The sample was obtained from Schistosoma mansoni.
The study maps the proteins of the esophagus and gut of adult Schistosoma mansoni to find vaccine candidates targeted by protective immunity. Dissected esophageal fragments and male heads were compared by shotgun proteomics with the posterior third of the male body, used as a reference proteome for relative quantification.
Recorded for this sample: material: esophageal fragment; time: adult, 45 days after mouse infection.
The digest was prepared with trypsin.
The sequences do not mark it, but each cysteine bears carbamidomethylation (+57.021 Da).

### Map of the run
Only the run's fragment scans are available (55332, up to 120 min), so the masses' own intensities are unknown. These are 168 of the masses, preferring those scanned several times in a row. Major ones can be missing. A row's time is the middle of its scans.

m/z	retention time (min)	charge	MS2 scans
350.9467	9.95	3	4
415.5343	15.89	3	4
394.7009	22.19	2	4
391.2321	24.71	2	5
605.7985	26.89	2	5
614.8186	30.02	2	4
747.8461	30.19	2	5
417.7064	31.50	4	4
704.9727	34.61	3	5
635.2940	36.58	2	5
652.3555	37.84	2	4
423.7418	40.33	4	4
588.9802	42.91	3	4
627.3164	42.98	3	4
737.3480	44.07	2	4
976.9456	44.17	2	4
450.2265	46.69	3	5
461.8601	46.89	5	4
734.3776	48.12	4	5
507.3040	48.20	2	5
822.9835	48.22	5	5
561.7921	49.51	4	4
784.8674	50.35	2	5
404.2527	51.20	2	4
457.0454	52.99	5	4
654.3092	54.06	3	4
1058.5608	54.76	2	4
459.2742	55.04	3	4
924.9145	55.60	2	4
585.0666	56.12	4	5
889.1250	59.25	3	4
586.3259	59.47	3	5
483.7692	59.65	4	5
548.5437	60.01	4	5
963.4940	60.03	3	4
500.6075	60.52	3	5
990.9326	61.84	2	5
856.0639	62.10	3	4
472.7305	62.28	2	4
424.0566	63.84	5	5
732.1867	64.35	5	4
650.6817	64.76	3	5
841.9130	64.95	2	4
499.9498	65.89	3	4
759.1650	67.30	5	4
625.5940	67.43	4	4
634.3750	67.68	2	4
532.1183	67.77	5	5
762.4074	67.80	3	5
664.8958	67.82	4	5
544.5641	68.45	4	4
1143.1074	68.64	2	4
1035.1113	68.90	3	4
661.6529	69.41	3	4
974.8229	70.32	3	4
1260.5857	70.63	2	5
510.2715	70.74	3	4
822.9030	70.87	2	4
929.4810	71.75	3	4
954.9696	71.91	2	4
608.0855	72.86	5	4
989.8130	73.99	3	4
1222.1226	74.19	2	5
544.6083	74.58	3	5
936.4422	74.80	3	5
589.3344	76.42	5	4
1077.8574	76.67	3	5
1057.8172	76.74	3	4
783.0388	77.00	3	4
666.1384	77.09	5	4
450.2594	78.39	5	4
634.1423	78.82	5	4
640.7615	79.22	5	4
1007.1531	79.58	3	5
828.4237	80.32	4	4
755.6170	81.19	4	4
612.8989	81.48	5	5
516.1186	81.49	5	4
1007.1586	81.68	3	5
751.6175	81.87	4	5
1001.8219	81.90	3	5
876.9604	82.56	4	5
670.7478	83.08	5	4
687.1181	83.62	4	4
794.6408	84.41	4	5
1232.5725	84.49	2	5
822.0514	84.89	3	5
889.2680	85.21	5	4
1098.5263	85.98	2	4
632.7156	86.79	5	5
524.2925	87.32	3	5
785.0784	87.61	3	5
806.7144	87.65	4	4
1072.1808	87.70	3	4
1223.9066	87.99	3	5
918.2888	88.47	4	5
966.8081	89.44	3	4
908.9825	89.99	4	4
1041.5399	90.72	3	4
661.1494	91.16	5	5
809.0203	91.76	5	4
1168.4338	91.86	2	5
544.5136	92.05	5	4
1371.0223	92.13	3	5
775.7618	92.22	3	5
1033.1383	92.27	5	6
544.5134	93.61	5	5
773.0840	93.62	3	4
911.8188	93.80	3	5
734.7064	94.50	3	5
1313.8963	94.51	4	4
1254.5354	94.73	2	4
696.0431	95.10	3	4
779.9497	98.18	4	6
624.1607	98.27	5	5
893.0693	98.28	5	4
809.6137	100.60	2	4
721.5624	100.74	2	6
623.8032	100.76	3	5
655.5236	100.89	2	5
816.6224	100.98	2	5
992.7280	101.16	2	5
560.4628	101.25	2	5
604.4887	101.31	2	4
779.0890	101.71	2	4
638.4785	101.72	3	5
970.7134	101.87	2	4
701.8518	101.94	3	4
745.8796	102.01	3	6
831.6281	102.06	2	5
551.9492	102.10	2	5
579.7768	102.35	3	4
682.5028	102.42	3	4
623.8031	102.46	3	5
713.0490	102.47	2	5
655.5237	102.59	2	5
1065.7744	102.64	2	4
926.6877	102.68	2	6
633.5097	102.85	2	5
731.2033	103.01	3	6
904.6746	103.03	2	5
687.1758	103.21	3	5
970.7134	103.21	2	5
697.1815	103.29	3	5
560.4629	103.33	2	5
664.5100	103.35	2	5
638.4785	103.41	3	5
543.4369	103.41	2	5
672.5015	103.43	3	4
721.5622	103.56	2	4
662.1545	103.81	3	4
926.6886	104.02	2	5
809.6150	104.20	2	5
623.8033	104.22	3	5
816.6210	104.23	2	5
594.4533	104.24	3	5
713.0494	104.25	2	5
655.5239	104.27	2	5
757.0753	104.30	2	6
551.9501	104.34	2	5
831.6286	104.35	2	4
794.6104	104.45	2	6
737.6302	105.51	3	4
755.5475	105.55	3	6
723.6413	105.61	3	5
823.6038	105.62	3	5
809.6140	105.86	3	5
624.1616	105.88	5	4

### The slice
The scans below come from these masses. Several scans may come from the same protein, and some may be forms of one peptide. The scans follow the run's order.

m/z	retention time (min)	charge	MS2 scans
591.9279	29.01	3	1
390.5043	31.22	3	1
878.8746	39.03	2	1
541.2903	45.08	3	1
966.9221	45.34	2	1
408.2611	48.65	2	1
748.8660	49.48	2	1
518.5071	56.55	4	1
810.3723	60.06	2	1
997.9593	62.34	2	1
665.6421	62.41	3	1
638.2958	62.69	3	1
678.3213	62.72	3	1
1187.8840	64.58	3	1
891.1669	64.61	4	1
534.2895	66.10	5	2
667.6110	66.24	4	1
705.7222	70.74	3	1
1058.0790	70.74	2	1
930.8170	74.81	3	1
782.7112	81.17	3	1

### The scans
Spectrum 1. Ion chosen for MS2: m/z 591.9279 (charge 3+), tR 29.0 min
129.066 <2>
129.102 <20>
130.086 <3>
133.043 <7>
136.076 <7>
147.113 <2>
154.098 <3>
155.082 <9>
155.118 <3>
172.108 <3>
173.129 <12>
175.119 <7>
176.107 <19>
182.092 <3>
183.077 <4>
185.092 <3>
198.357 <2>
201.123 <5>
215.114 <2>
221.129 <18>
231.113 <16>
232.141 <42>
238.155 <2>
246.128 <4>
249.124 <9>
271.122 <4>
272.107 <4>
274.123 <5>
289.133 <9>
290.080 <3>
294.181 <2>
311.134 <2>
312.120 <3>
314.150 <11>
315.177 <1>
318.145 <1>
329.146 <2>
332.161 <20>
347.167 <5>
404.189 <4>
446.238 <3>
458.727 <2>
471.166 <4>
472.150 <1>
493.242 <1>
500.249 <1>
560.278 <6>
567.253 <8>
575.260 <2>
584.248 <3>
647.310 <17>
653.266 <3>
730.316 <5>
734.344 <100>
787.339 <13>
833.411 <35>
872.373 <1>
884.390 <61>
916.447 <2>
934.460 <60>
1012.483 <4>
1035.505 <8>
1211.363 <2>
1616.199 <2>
Proposed peptide: QAECICKPGYYGDGR
Reliability: high
From: Hepatopoietin-A (A0A3Q0KP79)
Identified fragments: immonium C(cam) 133.043, immonium Y 136.076, a2 172.108, y1 175.119, b2-H2O 182.092, b2-NH3 183.077, y2-NH3 215.114, y2 232.141, b3-H2O 311.134, b3-NH3 312.120, int(PGY) 318.145, b3 329.146, y3 347.167, y4 404.189, b4-H2O 471.166, b4-NH3 472.150, y5 567.253, b5-H2O 584.248, y6 730.316, y7 787.339, b7-H2O 872.373, y8 884.390, y9 1012.483
Further peaks fit a co-eluting peptide: FTTVSSNVDGR/2 at m/z 591.79, with b2 249.124, y4 446.238, y5 560.278, y6 647.310, y7 734.344, y8 833.411, y9 934.460, y10 1035.505

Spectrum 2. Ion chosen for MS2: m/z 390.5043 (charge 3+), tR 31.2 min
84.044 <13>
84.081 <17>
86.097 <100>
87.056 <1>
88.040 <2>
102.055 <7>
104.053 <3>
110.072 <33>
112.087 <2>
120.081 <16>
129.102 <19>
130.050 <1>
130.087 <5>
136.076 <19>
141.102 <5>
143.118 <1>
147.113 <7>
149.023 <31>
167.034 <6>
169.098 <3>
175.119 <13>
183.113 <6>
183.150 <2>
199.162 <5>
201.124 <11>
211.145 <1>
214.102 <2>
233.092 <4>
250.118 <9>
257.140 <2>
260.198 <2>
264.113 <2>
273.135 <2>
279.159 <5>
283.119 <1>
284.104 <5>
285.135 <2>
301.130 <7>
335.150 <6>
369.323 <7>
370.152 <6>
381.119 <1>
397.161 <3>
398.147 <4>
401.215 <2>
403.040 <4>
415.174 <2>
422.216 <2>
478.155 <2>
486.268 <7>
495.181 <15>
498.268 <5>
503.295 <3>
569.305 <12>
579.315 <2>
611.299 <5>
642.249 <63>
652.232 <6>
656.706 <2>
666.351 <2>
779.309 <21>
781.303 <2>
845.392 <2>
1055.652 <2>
Proposed peptide: LNYHFCCR
Reliability: high
From: Hepatopoietin-A (A0A3Q0KP79)
Identified fragments: immonium L/I 86.097, immonium N 87.056, immonium H 110.072, immonium R-NH3 112.087, immonium F 120.081, immonium Y 136.076, y1 175.119, int(HF-CO) 257.140, int(YH-CO) 273.135, int(HF) 285.135, int(YH) 301.130, y2 335.150, int(NYH) 415.174, y3-NH3 478.155, y3 495.181, y4 642.249, y5 779.309

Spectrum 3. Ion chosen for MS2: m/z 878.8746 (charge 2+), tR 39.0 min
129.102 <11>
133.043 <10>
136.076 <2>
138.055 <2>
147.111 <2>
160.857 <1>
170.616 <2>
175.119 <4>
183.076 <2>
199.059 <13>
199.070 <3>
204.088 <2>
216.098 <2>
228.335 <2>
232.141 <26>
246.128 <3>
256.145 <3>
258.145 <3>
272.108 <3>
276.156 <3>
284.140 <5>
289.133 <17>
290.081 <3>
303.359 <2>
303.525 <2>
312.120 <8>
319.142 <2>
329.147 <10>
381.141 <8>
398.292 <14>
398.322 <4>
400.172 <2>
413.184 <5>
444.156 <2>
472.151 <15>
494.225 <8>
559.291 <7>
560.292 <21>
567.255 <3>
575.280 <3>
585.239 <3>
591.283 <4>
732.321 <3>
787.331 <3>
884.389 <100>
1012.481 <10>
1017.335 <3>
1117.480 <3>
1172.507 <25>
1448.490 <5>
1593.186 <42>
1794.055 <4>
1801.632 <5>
Relative to scan 1, this peptide measures about 17.03 Da lighter. Shared peaks include that scan's y1, y2, y5, y7, y8 and y9. Moved by the same mass: that scan's b3 to 312.120.
Proposed peptide: [Gln->pyro-Glu]-QAECICKPGYYGDGR
Reliability: high
From: Hepatopoietin-A (A0A3Q0KP79)
Identified fragments: immonium C(cam) 133.043, immonium Y 136.076, y1 175.119, b2 183.076, y2 232.141, int(CK) 289.133, int(EC) 290.081, b3 312.120, a4 444.156, b4 472.151, y5 567.255, b5 585.239, y7 787.331, y8 884.389, y9 1012.481, y10 1172.507

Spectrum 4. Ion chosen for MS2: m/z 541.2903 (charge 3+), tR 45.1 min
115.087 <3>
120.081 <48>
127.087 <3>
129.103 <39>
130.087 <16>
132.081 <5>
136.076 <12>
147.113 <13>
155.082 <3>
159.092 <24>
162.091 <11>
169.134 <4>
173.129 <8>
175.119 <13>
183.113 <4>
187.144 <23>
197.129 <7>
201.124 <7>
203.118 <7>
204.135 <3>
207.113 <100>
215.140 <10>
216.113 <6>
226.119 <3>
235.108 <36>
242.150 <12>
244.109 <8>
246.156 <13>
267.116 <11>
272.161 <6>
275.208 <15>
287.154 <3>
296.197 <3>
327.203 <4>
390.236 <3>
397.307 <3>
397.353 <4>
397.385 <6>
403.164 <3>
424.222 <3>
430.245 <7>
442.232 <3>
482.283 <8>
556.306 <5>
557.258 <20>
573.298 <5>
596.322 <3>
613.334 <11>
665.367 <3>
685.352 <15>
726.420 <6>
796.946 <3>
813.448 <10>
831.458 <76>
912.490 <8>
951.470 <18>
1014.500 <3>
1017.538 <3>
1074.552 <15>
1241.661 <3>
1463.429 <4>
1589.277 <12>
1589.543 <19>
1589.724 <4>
Proposed peptide: SFVTLGWPTKDDKK
Reliability: high
From: Hepatopoietin-A (A0A3Q0KP79)
Identified fragments: immonium F 120.081, y1-H2O 129.103, y1-NH3 130.087, y1 147.113, immonium W 159.092, int(VT-CO) 173.129, int(VT-H2O) 183.113, int(TL-CO) 187.144, int(TL-H2O) 197.129, int(VT) 201.124, a2 207.113, int(TL) 215.140, int(GW-CO) 216.113, b2 235.108, int(GW) 244.109, int(TLG) 272.161, y2 275.208, int(PTK) 327.203, y3 390.236, int(PTKD) 442.232, int(PTKDD) 557.258, int(PTKDDK) 685.352, y7-H2O 813.448, y7 831.458, y8 1017.538, y9 1074.552

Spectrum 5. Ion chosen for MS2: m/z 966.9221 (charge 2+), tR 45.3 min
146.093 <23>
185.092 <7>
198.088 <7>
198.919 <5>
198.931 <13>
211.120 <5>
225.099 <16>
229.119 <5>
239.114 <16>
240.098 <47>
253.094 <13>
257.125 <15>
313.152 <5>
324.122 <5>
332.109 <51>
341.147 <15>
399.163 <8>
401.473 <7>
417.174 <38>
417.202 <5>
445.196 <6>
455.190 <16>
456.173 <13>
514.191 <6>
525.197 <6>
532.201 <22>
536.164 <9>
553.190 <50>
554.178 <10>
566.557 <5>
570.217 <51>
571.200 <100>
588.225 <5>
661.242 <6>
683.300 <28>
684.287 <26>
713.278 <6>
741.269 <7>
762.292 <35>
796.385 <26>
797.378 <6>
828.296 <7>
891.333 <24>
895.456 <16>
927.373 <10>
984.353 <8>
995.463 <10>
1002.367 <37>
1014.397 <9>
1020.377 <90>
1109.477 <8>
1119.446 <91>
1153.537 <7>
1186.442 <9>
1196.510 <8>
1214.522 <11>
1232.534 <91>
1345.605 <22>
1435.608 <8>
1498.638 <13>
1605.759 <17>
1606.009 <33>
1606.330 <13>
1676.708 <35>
Proposed peptide: QQTDDILVEETEDHSSS
Reliability: high
From: Hepatopoietin-A (A0A3Q0KP79)
Identified fragments: int(HS) 225.099, int(DI) 229.119, b2-H2O 239.114, b2-NH3 240.098, int(DH) 253.094, b2 257.125, int(TDD) 332.109, b3-NH3 341.147, y4-H2O 399.163, y4 417.174, int(TDDI) 445.196, b4-H2O 455.190, b4-NH3 456.173, y5-H2O 514.191, y5 532.201, b5-H2O 570.217, b5-NH3 571.200, b5 588.225, y6 661.242, b6-H2O 683.300, b6-NH3 684.287, y7 762.292, b7-H2O 796.385, y8 891.333, b8-H2O 895.456, y9-H2O 1002.367, y9 1020.377, y10 1119.446, b10-H2O 1153.537, y11-H2O 1214.522, y11 1232.534, y12 1345.605, y15 1676.708

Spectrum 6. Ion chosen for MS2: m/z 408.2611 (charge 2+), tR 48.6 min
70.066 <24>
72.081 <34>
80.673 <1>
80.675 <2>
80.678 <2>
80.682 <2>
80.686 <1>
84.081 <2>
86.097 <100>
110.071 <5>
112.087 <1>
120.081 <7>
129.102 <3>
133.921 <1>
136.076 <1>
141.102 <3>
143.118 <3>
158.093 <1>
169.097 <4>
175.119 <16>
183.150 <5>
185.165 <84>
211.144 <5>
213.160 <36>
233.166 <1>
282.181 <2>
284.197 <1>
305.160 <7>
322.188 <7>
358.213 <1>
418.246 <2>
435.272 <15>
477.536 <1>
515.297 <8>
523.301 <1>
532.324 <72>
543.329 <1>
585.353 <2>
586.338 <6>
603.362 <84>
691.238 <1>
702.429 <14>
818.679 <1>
Proposed peptide: LVAPLFR
Reliability: high
From: Hepatopoietin-A (A0A3Q0KP79)
Identified fragments: immonium P 70.066, immonium V 72.081, immonium L/I 86.097, immonium R-NH3 112.087, immonium F 120.081, int(AP-CO) 141.102, y1-NH3 158.093, int(AP) 169.097, y1 175.119, int(PL-CO) 183.150, a2 185.165, int(PL) 211.144, b2 213.160, int(APL) 282.181, b3 284.197, y2-NH3 305.160, y2 322.188, int(PLF) 358.213, y3-NH3 418.246, y3 435.272, y4-NH3 515.297, y4 532.324, y5-NH3 586.338, y5 603.362, y6 702.429

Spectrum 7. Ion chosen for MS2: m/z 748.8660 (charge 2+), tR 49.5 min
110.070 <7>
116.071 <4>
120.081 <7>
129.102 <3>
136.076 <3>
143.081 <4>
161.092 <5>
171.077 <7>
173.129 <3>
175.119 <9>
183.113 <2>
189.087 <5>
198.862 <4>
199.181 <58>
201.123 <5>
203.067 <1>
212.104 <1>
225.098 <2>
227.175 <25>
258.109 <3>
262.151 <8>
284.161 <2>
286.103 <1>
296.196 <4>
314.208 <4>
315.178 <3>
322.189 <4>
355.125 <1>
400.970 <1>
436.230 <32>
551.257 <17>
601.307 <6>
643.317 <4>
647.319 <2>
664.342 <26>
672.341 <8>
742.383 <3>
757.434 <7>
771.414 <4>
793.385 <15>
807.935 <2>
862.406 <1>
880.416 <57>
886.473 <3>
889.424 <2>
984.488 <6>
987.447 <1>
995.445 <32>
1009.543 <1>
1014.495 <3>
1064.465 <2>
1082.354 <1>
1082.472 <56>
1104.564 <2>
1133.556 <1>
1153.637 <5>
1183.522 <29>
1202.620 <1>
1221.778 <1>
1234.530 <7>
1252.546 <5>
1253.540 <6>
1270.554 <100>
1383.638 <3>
Proposed peptide: LLSTSDSELDNFR
Reliability: high
From: Hepatopoietin-A (A0A3Q0KP79)
Identified fragments: immonium F 120.081, int(ST-CO) 161.092, int(ST-H2O) 171.077, int(LS-CO) 173.129, y1 175.119, int(LS-H2O) 183.113, int(ST) 189.087, a2 199.181, int(LS) 201.123, int(SD) 203.067, b2 227.175, b3-H2O 296.196, b3 314.208, y2 322.189, y3 436.230, y4 551.257, y5-NH3 647.319, y5 664.342, y6 793.385, y7-H2O 862.406, y7 880.416, y8 995.445, y9-H2O 1064.465, y9 1082.472, y10 1183.522, y11-H2O 1252.546, y11-NH3 1253.540, y11 1270.554, y12 1383.638

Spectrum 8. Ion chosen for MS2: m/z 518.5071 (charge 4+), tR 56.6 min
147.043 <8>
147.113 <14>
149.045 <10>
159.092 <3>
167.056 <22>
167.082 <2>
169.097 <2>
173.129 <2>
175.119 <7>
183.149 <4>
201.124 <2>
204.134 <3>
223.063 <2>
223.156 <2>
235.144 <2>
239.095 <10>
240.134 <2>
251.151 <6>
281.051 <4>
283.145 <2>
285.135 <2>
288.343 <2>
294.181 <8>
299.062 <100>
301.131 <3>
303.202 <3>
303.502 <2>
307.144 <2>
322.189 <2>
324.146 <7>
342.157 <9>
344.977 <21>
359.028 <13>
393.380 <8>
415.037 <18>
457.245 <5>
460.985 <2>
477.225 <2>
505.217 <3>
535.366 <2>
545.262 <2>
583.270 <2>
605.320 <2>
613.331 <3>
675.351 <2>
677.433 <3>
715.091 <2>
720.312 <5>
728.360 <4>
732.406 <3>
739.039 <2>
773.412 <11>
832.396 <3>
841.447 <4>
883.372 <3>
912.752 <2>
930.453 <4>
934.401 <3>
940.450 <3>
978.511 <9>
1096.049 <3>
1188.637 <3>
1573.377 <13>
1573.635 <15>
Proposed peptide: YGFHYSQPIHLDGVYFK
Reliability: fairly high
From: Hepatopoietin-A (A0A3Q0KP79)
Identified fragments: y1 147.113, y2 294.181, y3 457.245, a4 477.225, b4 505.217, y5 613.331, y6 728.360, y7 841.447, b7 883.372, y8 978.511, y10 1188.637

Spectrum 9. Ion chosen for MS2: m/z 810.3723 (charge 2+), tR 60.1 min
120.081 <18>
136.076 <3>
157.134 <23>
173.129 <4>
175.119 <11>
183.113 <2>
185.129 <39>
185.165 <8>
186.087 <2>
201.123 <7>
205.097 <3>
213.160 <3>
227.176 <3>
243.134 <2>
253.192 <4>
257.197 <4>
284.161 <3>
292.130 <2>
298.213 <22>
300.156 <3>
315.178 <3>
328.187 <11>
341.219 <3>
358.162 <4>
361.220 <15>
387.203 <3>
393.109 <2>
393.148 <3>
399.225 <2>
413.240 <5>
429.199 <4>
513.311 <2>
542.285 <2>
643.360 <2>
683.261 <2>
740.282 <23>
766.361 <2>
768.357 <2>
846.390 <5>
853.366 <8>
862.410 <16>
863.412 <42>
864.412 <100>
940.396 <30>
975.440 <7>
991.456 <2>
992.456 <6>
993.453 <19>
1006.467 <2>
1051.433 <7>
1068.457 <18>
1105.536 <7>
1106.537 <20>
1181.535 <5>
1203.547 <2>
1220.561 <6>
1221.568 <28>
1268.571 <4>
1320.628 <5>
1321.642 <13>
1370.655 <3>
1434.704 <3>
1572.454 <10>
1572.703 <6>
Proposed peptide: FGFSLQSLGSTCCR
Reliability: high
From: Hepatopoietin-A (A0A3Q0KP79)
Identified fragments: immonium F 120.081, y1 175.119, b2 205.097, int(GFS) 292.130, y5 683.261, y6 740.282, y7 853.366, y8 940.396, y9-NH3 1051.433, y9 1068.457, y10 1181.535, y11 1268.571

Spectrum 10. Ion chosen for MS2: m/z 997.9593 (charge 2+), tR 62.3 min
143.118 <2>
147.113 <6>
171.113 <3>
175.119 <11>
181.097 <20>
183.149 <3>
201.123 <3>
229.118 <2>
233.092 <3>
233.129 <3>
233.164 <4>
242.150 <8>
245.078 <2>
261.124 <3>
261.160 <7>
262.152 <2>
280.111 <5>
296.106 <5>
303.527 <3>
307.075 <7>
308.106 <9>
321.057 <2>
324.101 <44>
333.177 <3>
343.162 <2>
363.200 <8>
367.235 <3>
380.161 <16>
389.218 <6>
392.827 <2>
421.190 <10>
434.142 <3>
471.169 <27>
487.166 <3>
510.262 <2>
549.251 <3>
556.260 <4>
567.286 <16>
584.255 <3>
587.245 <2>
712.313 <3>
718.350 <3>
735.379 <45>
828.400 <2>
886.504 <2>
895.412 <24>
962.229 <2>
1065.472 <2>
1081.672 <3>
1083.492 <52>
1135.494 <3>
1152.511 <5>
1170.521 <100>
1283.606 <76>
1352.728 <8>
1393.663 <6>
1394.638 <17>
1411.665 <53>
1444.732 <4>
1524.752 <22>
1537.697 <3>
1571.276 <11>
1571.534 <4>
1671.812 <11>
Proposed peptide: YCFLQLSSTCPAGFTSR
Reliability: high
From: Hepatopoietin-A (A0A3Q0KP79)
Identified fragments: y1 175.119, int(LS) 201.123, int(FL-CO) 233.164, int(LQ) 242.150, int(FL) 261.160, y2 262.152, int(CF-CO) 280.111, a2 296.106, int(CF) 308.106, b2 324.101, y3 363.200, int(FLQ) 389.218, int(CFL) 421.190, b3 471.169, y4 510.262, int(CFLQ) 549.251, a4 556.260, y5 567.286, b4 584.255, b5 712.313, y7-NH3 718.350, y7 735.379, y8 895.412, y10-H2O 1065.472, y10 1083.492, y11-H2O 1152.511, y11 1170.521, y12 1283.606, y13-H2O 1393.663, y13-NH3 1394.638, y13 1411.665, y14 1524.752, y15 1671.812

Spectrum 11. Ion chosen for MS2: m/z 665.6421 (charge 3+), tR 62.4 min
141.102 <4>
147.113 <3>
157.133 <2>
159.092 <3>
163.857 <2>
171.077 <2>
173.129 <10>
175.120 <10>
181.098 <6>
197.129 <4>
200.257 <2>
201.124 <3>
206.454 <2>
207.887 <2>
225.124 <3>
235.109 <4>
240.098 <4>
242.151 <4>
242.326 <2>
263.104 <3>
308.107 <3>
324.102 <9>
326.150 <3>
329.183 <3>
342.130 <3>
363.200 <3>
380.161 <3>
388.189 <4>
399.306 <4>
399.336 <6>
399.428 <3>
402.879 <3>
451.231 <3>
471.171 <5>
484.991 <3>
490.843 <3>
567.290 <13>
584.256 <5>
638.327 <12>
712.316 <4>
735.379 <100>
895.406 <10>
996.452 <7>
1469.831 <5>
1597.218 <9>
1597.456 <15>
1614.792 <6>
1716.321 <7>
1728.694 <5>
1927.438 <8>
Same neutral mass as scan 10, in a different charge state and at about the same time. Shared peaks include that scan's b3, b4, b5, y1, y3, y5, y7 and y8.
Proposed peptide: YCFLQLSSTCPAGFTSR
Reliability: high
From: Hepatopoietin-A (A0A3Q0KP79)
Identified fragments: int(LS-CO) 173.129, y1 175.120, int(LS) 201.124, int(LQ) 242.151, int(CF) 308.107, b2 324.102, int(QLS) 329.183, y3 363.200, b3 471.171, y5 567.290, b4 584.256, y6 638.327, b5 712.316, y7 735.379, y8 895.406, y9 996.452

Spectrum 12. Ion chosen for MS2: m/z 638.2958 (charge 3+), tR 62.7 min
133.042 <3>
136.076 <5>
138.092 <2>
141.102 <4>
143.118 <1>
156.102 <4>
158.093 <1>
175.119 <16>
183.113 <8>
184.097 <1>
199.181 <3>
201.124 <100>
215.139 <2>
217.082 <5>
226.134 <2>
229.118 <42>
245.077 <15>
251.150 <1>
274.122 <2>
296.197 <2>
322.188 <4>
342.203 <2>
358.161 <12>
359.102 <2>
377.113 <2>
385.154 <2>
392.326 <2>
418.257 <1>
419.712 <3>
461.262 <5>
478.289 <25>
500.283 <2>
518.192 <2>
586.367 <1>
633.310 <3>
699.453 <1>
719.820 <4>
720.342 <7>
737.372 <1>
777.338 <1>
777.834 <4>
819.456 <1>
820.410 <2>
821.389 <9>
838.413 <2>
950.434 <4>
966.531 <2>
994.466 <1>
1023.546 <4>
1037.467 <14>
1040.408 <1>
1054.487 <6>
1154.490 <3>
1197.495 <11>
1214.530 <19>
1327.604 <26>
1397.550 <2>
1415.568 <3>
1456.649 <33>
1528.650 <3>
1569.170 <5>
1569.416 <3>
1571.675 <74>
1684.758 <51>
Proposed peptide: none found

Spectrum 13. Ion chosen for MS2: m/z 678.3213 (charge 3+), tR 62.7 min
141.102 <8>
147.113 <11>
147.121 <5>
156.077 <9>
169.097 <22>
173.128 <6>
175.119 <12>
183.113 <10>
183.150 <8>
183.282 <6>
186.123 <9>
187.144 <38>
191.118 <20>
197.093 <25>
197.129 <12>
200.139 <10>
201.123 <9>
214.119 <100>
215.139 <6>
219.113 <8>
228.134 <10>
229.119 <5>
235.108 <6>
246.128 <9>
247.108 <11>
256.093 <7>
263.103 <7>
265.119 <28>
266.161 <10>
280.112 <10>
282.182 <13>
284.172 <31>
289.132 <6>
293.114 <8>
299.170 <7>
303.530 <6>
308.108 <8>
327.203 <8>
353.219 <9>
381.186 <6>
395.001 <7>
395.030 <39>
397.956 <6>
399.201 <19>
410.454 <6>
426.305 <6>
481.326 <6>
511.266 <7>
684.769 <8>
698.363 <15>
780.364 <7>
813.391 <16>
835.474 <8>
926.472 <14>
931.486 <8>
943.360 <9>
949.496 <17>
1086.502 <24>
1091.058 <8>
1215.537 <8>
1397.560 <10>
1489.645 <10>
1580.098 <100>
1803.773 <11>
Proposed peptide: VNIAFDGTECLDWIDHK
Reliability: high
From: Hepatopoietin-A (A0A3Q0KP79)
Identified fragments: y1 147.113, a2 186.123, b2-NH3 197.093, b2 214.119, y2-H2O 266.161, y2 284.172, int(NIA) 299.170, b3 327.203, y3-H2O 381.186, y3 399.201, y5 698.363, y6 813.391, y7 926.472, y8 1086.502, y9 1215.537

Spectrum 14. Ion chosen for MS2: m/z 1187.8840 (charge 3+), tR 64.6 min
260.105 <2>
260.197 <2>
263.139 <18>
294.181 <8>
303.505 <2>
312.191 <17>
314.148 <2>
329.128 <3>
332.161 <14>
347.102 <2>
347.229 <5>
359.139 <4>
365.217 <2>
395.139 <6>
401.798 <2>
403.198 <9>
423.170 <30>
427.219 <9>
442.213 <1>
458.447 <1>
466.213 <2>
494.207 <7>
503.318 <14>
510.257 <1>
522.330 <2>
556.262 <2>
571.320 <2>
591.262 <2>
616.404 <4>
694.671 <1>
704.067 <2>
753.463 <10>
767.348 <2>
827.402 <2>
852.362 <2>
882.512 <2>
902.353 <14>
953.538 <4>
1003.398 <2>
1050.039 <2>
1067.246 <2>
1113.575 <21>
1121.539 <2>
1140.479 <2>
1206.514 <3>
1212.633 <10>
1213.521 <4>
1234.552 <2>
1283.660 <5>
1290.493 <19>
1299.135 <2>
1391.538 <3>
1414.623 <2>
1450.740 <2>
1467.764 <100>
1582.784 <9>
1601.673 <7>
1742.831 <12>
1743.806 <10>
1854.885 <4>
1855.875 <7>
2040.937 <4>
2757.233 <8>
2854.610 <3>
Proposed peptide: YVCAPITPLTDECADLCDPSAVCAEHLGVSLK
Reliability: high
From: Hepatopoietin-A (A0A3Q0KP79)
Identified fragments: int(VC) 260.105, y2 260.197, b2 263.139, int(PIT-H2O) 294.181, int(PIT) 312.191, int(CAP) 329.128, int(CAD) 347.102, y3 347.229, b3 423.170, int(PLTD) 427.219, int(CAPI) 442.213, a4 466.213, b4 494.207, y5 503.318, int(PITPL) 522.330, int(PLTDE) 556.262, b5 591.262, y6 616.404, y7 753.463, y8 882.512, y9 953.538, y10 1113.575, y11 1212.633, y12 1283.660, y14-NH3 1450.740, y14 1467.764, y15 1582.784, y16 1742.831, y17 1855.875, y25 2757.233

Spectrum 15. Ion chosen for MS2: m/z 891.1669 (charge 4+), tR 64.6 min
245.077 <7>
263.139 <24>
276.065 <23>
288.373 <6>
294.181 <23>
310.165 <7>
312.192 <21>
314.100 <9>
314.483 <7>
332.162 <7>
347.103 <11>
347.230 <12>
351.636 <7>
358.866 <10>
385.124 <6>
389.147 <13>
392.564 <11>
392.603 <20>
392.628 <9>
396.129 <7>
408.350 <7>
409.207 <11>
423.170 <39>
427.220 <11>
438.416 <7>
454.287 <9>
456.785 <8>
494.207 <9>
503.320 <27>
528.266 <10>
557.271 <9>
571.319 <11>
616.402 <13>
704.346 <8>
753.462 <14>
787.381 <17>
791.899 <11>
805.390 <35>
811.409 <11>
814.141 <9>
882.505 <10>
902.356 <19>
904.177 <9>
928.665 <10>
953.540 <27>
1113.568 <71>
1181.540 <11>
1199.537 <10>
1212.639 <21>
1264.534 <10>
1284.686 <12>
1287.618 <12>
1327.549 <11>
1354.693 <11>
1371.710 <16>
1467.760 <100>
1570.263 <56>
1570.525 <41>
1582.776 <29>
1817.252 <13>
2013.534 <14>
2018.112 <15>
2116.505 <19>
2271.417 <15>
Same neutral mass as scan 14, in a different charge state and at about the same time. The peaks in common include that scan's y6, y7, y8, y9, y10, y11, y14 and y15.
Proposed peptide: YVCAPITPLTDECADLCDPSAVCAEHLGVSLK
Reliability: fairly high
From: Hepatopoietin-A (A0A3Q0KP79)
Identified fragments: int(DE) 245.077, b2 263.139, int(CD) 276.065, int(PIT-H2O) 294.181, int(PIT) 312.192, int(CAD) 347.103, y3 347.230, int(DLC) 389.147, b3 423.170, int(PLTD) 427.220, b4 494.207, y5 503.320, y15^3+ 528.266, y6 616.402, b6 704.346, y7 753.462, b7-H2O 787.381, y15^2+ 791.899, b7 805.390, y8 882.505, y9 953.540, y10 1113.568, y11 1212.639, y14 1467.760, y15 1582.776

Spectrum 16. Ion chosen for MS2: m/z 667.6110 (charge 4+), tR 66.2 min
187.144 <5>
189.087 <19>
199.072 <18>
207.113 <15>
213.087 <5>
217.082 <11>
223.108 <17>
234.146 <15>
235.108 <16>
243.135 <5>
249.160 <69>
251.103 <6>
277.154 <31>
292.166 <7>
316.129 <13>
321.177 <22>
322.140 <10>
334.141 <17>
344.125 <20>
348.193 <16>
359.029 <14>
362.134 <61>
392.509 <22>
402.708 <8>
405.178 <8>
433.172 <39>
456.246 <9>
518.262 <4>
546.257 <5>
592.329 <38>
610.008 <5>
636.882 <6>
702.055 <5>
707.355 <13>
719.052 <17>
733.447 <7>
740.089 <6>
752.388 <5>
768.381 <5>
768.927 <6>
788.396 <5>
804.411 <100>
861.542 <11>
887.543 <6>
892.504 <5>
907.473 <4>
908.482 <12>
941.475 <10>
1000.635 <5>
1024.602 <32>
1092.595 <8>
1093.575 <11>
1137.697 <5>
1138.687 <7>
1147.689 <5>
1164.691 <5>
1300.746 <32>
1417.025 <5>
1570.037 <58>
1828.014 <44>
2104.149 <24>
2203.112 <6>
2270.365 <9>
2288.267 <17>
Proposed peptide: ESYAIYIYKVLRQVHPDTGISSK
Reliability: high
From: Histone H2B (G4V6E9)
Identified fragments: a2 189.087, b2-H2O 199.072, int(YA-CO) 207.113, int(PD) 213.087, b2 217.082, int(SY-CO) 223.108, y2 234.146, int(YA) 235.108, int(IY-CO) 249.160, int(SY) 251.103, int(IY) 277.154, int(YK) 292.166, y3 321.177, int(SYA) 322.140, int(YAI) 348.193, b3-H2O 362.134, y8^2+ 402.708, b4-H2O 433.172, b5-H2O 546.257, y6 592.329, y16^3+ 610.008, y18^3+ 702.055, y7 707.355, y14^2+ 768.927, y8 804.411, y9 941.475, y16 1828.014, y18 2104.149, y20 2288.267

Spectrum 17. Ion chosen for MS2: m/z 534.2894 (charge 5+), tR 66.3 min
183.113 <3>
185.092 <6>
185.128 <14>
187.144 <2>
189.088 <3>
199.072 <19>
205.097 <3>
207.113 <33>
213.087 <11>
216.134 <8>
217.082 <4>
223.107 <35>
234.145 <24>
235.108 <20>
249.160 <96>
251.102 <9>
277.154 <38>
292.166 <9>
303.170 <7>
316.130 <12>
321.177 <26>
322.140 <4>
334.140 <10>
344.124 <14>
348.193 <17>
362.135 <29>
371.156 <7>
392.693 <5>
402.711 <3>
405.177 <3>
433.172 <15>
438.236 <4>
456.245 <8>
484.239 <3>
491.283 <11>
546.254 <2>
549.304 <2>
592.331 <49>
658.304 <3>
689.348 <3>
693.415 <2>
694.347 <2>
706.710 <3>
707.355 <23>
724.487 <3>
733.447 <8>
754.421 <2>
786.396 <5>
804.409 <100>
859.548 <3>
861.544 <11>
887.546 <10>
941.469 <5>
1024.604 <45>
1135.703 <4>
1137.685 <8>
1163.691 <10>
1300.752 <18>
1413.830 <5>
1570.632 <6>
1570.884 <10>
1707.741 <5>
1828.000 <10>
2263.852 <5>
The same neutral mass as scan 16, at another charge and at about the same time. The peaks in common include that scan's y2, y3, y6, y7, y8, y8^2+, y9 and y16.
Proposed peptide: ESYAIYIYKVLRQVHPDTGISSK
Reliability: fairly high
From: Histone H2B (G4V6E9)
Identified fragments: a2 189.088, b2-H2O 199.072, y2-H2O 216.134, b2 217.082, y2 234.145, y3-H2O 303.170, y3 321.177, int(SYA) 322.140, int(YAI) 348.193, b3-H2O 362.135, int(PDTG) 371.156, y8^2+ 402.711, b4-H2O 433.172, int(PDTGI) 484.239, y5 491.283, b5-H2O 546.254, y6 592.331, y7-H2O 689.348, y7 707.355, y8-H2O 786.396, y8 804.409, y9 941.469, y16 1828.000

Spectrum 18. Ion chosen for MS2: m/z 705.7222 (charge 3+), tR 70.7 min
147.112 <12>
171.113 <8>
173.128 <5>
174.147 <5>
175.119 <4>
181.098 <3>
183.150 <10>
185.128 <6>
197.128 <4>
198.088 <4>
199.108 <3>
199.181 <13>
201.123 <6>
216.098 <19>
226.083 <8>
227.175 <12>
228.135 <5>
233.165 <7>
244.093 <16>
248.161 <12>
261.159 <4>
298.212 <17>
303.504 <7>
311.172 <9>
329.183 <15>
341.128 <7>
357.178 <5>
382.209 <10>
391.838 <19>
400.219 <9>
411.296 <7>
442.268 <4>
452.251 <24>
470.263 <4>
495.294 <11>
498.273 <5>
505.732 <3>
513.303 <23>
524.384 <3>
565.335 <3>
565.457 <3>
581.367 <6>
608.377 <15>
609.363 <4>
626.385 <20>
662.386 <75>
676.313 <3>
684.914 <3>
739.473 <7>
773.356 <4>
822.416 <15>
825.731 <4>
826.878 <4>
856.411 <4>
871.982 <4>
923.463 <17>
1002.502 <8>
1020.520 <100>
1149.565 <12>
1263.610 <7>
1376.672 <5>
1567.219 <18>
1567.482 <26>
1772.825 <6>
Proposed peptide: ISQLALLINEPTCPIGFTK
Reliability: high
From: Hepatopoietin-A (A0A3Q0KP79)
Identified fragments: y1 147.112, int(IG) 171.113, a2 173.128, int(PT-H2O) 181.098, int(LA) 185.128, int(SQ-H2O) 198.088, int(PT) 199.108, int(LL-CO) 199.181, b2 201.123, int(SQ) 216.098, int(NE-H2O) 226.083, int(LL) 227.175, int(IN) 228.135, int(NE) 244.093, y2 248.161, int(LAL) 298.212, b3-H2O 311.172, b3 329.183, int(INE) 357.178, int(SQLA) 400.219, int(LALL) 411.296, b4 442.268, y4 452.251, int(LINE) 470.263, b5-H2O 495.294, b5 513.303, y5 565.335, b6-H2O 608.377, b6-NH3 609.363, b6 626.385, y6 662.386, b7 739.473, y7 822.416, y8 923.463, y9-H2O 1002.502, y9 1020.520, y10 1149.565, y11 1263.610, y12 1376.672

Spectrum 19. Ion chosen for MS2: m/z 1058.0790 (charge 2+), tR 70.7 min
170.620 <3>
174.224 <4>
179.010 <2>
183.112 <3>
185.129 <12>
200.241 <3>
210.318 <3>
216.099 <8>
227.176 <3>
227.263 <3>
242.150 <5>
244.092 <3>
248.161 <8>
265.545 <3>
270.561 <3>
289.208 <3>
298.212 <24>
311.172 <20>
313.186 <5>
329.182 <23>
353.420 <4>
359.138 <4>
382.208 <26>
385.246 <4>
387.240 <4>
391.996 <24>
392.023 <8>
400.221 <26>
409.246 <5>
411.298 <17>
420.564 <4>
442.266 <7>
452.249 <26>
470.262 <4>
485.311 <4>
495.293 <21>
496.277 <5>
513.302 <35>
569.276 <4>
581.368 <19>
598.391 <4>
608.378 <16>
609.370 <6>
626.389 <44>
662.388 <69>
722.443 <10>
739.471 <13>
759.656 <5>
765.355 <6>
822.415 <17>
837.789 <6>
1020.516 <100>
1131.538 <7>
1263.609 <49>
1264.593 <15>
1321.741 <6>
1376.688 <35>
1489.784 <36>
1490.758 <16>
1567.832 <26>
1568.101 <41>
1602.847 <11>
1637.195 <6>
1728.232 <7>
Same neutral mass as scan 18, in a different charge state and at about the same time. Recurring here: that scan's b7, y2, y4, y6, y7, y9, y11 and y12.
Proposed peptide: ISQLALLINEPTCPIGFTK
Reliability: high
From: Hepatopoietin-A (A0A3Q0KP79)
Identified fragments: b2-H2O 183.112, int(LA) 185.129, int(SQ) 216.099, int(LL) 227.176, int(QL) 242.150, int(NE) 244.092, y2 248.161, int(LAL) 298.212, b3-H2O 311.172, int(QLA) 313.186, b3 329.182, int(PTC) 359.138, int(SQLA) 400.221, int(LALL) 411.298, b4 442.266, y4 452.249, int(LINE) 470.262, a5 485.311, b5-H2O 495.293, b5-NH3 496.277, b5 513.302, int(PTCPI) 569.276, a6 598.391, b6-H2O 608.378, b6-NH3 609.370, b6 626.389, y6 662.388, b7-NH3 722.443, b7 739.471, y7 822.415, y9 1020.516, y10-H2O 1131.538, y11 1263.609, y12 1376.688, y13 1489.784, y14 1602.847

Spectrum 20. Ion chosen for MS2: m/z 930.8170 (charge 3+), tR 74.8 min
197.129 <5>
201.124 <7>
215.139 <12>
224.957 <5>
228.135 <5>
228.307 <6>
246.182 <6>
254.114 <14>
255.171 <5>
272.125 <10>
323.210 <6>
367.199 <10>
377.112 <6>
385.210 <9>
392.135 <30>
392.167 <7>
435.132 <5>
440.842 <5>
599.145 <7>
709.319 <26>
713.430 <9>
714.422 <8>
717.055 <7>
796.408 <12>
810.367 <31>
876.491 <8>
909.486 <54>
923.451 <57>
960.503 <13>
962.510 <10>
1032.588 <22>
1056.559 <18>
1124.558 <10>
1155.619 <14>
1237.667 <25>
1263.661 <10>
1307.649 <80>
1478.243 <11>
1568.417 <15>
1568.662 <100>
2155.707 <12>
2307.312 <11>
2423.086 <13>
Proposed peptide: TLNPPKYFYIFVPSSIITSCTDVK
Reliability: fairly high
From: Hepatopoietin-A (A0A3Q0KP79)
Identified fragments: b2-H2O 197.129, b2 215.139, y2 246.182, int(PSS-H2O) 254.114, int(PSS) 272.125, int(PPK) 323.210, int(CTD) 377.112, int(PSSI) 385.210, y6 709.319, int(PPKYFY) 796.408, y7 810.367, y8 923.451, b10 1237.667, y12 1307.649

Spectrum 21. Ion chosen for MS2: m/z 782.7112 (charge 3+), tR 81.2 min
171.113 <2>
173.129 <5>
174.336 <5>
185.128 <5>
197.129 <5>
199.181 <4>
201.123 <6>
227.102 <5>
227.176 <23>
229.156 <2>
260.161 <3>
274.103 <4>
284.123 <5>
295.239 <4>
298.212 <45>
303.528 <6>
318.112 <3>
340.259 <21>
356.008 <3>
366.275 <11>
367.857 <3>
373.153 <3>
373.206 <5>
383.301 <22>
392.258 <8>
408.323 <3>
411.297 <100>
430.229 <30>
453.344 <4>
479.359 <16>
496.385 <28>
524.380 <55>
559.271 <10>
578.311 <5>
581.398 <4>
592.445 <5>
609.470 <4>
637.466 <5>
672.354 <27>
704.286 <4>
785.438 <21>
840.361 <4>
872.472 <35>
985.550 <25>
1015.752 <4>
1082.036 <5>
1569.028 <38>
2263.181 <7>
Proposed peptide: VNGNCPADFSEGLLSILEGPEK
Reliability: fairly high
From: Hepatopoietin-A (A0A3Q0KP79)
Identified fragments: int(SEG) 274.103, int(PAD) 284.123, y3 373.206, y4 430.229, y5 559.271, y6 672.354, y7 785.438, y8 872.472, y9 985.550

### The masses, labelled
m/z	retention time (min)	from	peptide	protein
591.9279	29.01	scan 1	QAECICKPGYYGDGR	Hepatopoietin-A (A0A3Q0KP79)
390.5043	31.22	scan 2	LNYHFCCR	Hepatopoietin-A (A0A3Q0KP79)
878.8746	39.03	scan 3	[Gln->pyro-Glu]-QAECICKPGYYGDGR	Hepatopoietin-A (A0A3Q0KP79)
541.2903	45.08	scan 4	SFVTLGWPTKDDKK	Hepatopoietin-A (A0A3Q0KP79)
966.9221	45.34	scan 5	QQTDDILVEETEDHSSS	Hepatopoietin-A (A0A3Q0KP79)
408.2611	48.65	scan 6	LVAPLFR	Hepatopoietin-A (A0A3Q0KP79)
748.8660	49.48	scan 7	LLSTSDSELDNFR	Hepatopoietin-A (A0A3Q0KP79)
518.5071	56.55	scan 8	YGFHYSQPIHLDGVYFK	Hepatopoietin-A (A0A3Q0KP79)
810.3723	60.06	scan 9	FGFSLQSLGSTCCR	Hepatopoietin-A (A0A3Q0KP79)
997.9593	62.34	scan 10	YCFLQLSSTCPAGFTSR	Hepatopoietin-A (A0A3Q0KP79)
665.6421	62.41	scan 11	YCFLQLSSTCPAGFTSR	Hepatopoietin-A (A0A3Q0KP79)
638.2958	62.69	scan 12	unlabelled	-
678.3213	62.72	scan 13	VNIAFDGTECLDWIDHK	Hepatopoietin-A (A0A3Q0KP79)
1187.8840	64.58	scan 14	YVCAPITPLTDECADLCDPSAVCAEHLGVSLK	Hepatopoietin-A (A0A3Q0KP79)
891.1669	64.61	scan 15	YVCAPITPLTDECADLCDPSAVCAEHLGVSLK	Hepatopoietin-A (A0A3Q0KP79)
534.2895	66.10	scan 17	ESYAIYIYKVLRQVHPDTGISSK	Histone H2B (G4V6E9)
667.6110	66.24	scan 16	ESYAIYIYKVLRQVHPDTGISSK	Histone H2B (G4V6E9)
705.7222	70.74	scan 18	ISQLALLINEPTCPIGFTK	Hepatopoietin-A (A0A3Q0KP79)
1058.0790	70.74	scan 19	ISQLALLINEPTCPIGFTK	Hepatopoietin-A (A0A3Q0KP79)
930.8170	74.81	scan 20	TLNPPKYFYIFVPSSIITSCTDVK	Hepatopoietin-A (A0A3Q0KP79)
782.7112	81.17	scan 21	VNGNCPADFSEGLLSILEGPEK	Hepatopoietin-A (A0A3Q0KP79)

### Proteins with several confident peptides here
- Scans 1, 2, 3, 4, 5, 6, 7, 8, 9, 10, 11, 13, 14, 15, 18, 19, 20 and 21: 14 peptides of Hepatopoietin-A (A0A3Q0KP79). These scans cover residues 62-78, 180-192, 493-499, 537-555, 784-800, 806-819, 1027-1040, 1187-1203, 1243-1264, 1310-1317, 1975-2021, 2117-2140 and 2272-2288 of its 2288 residues.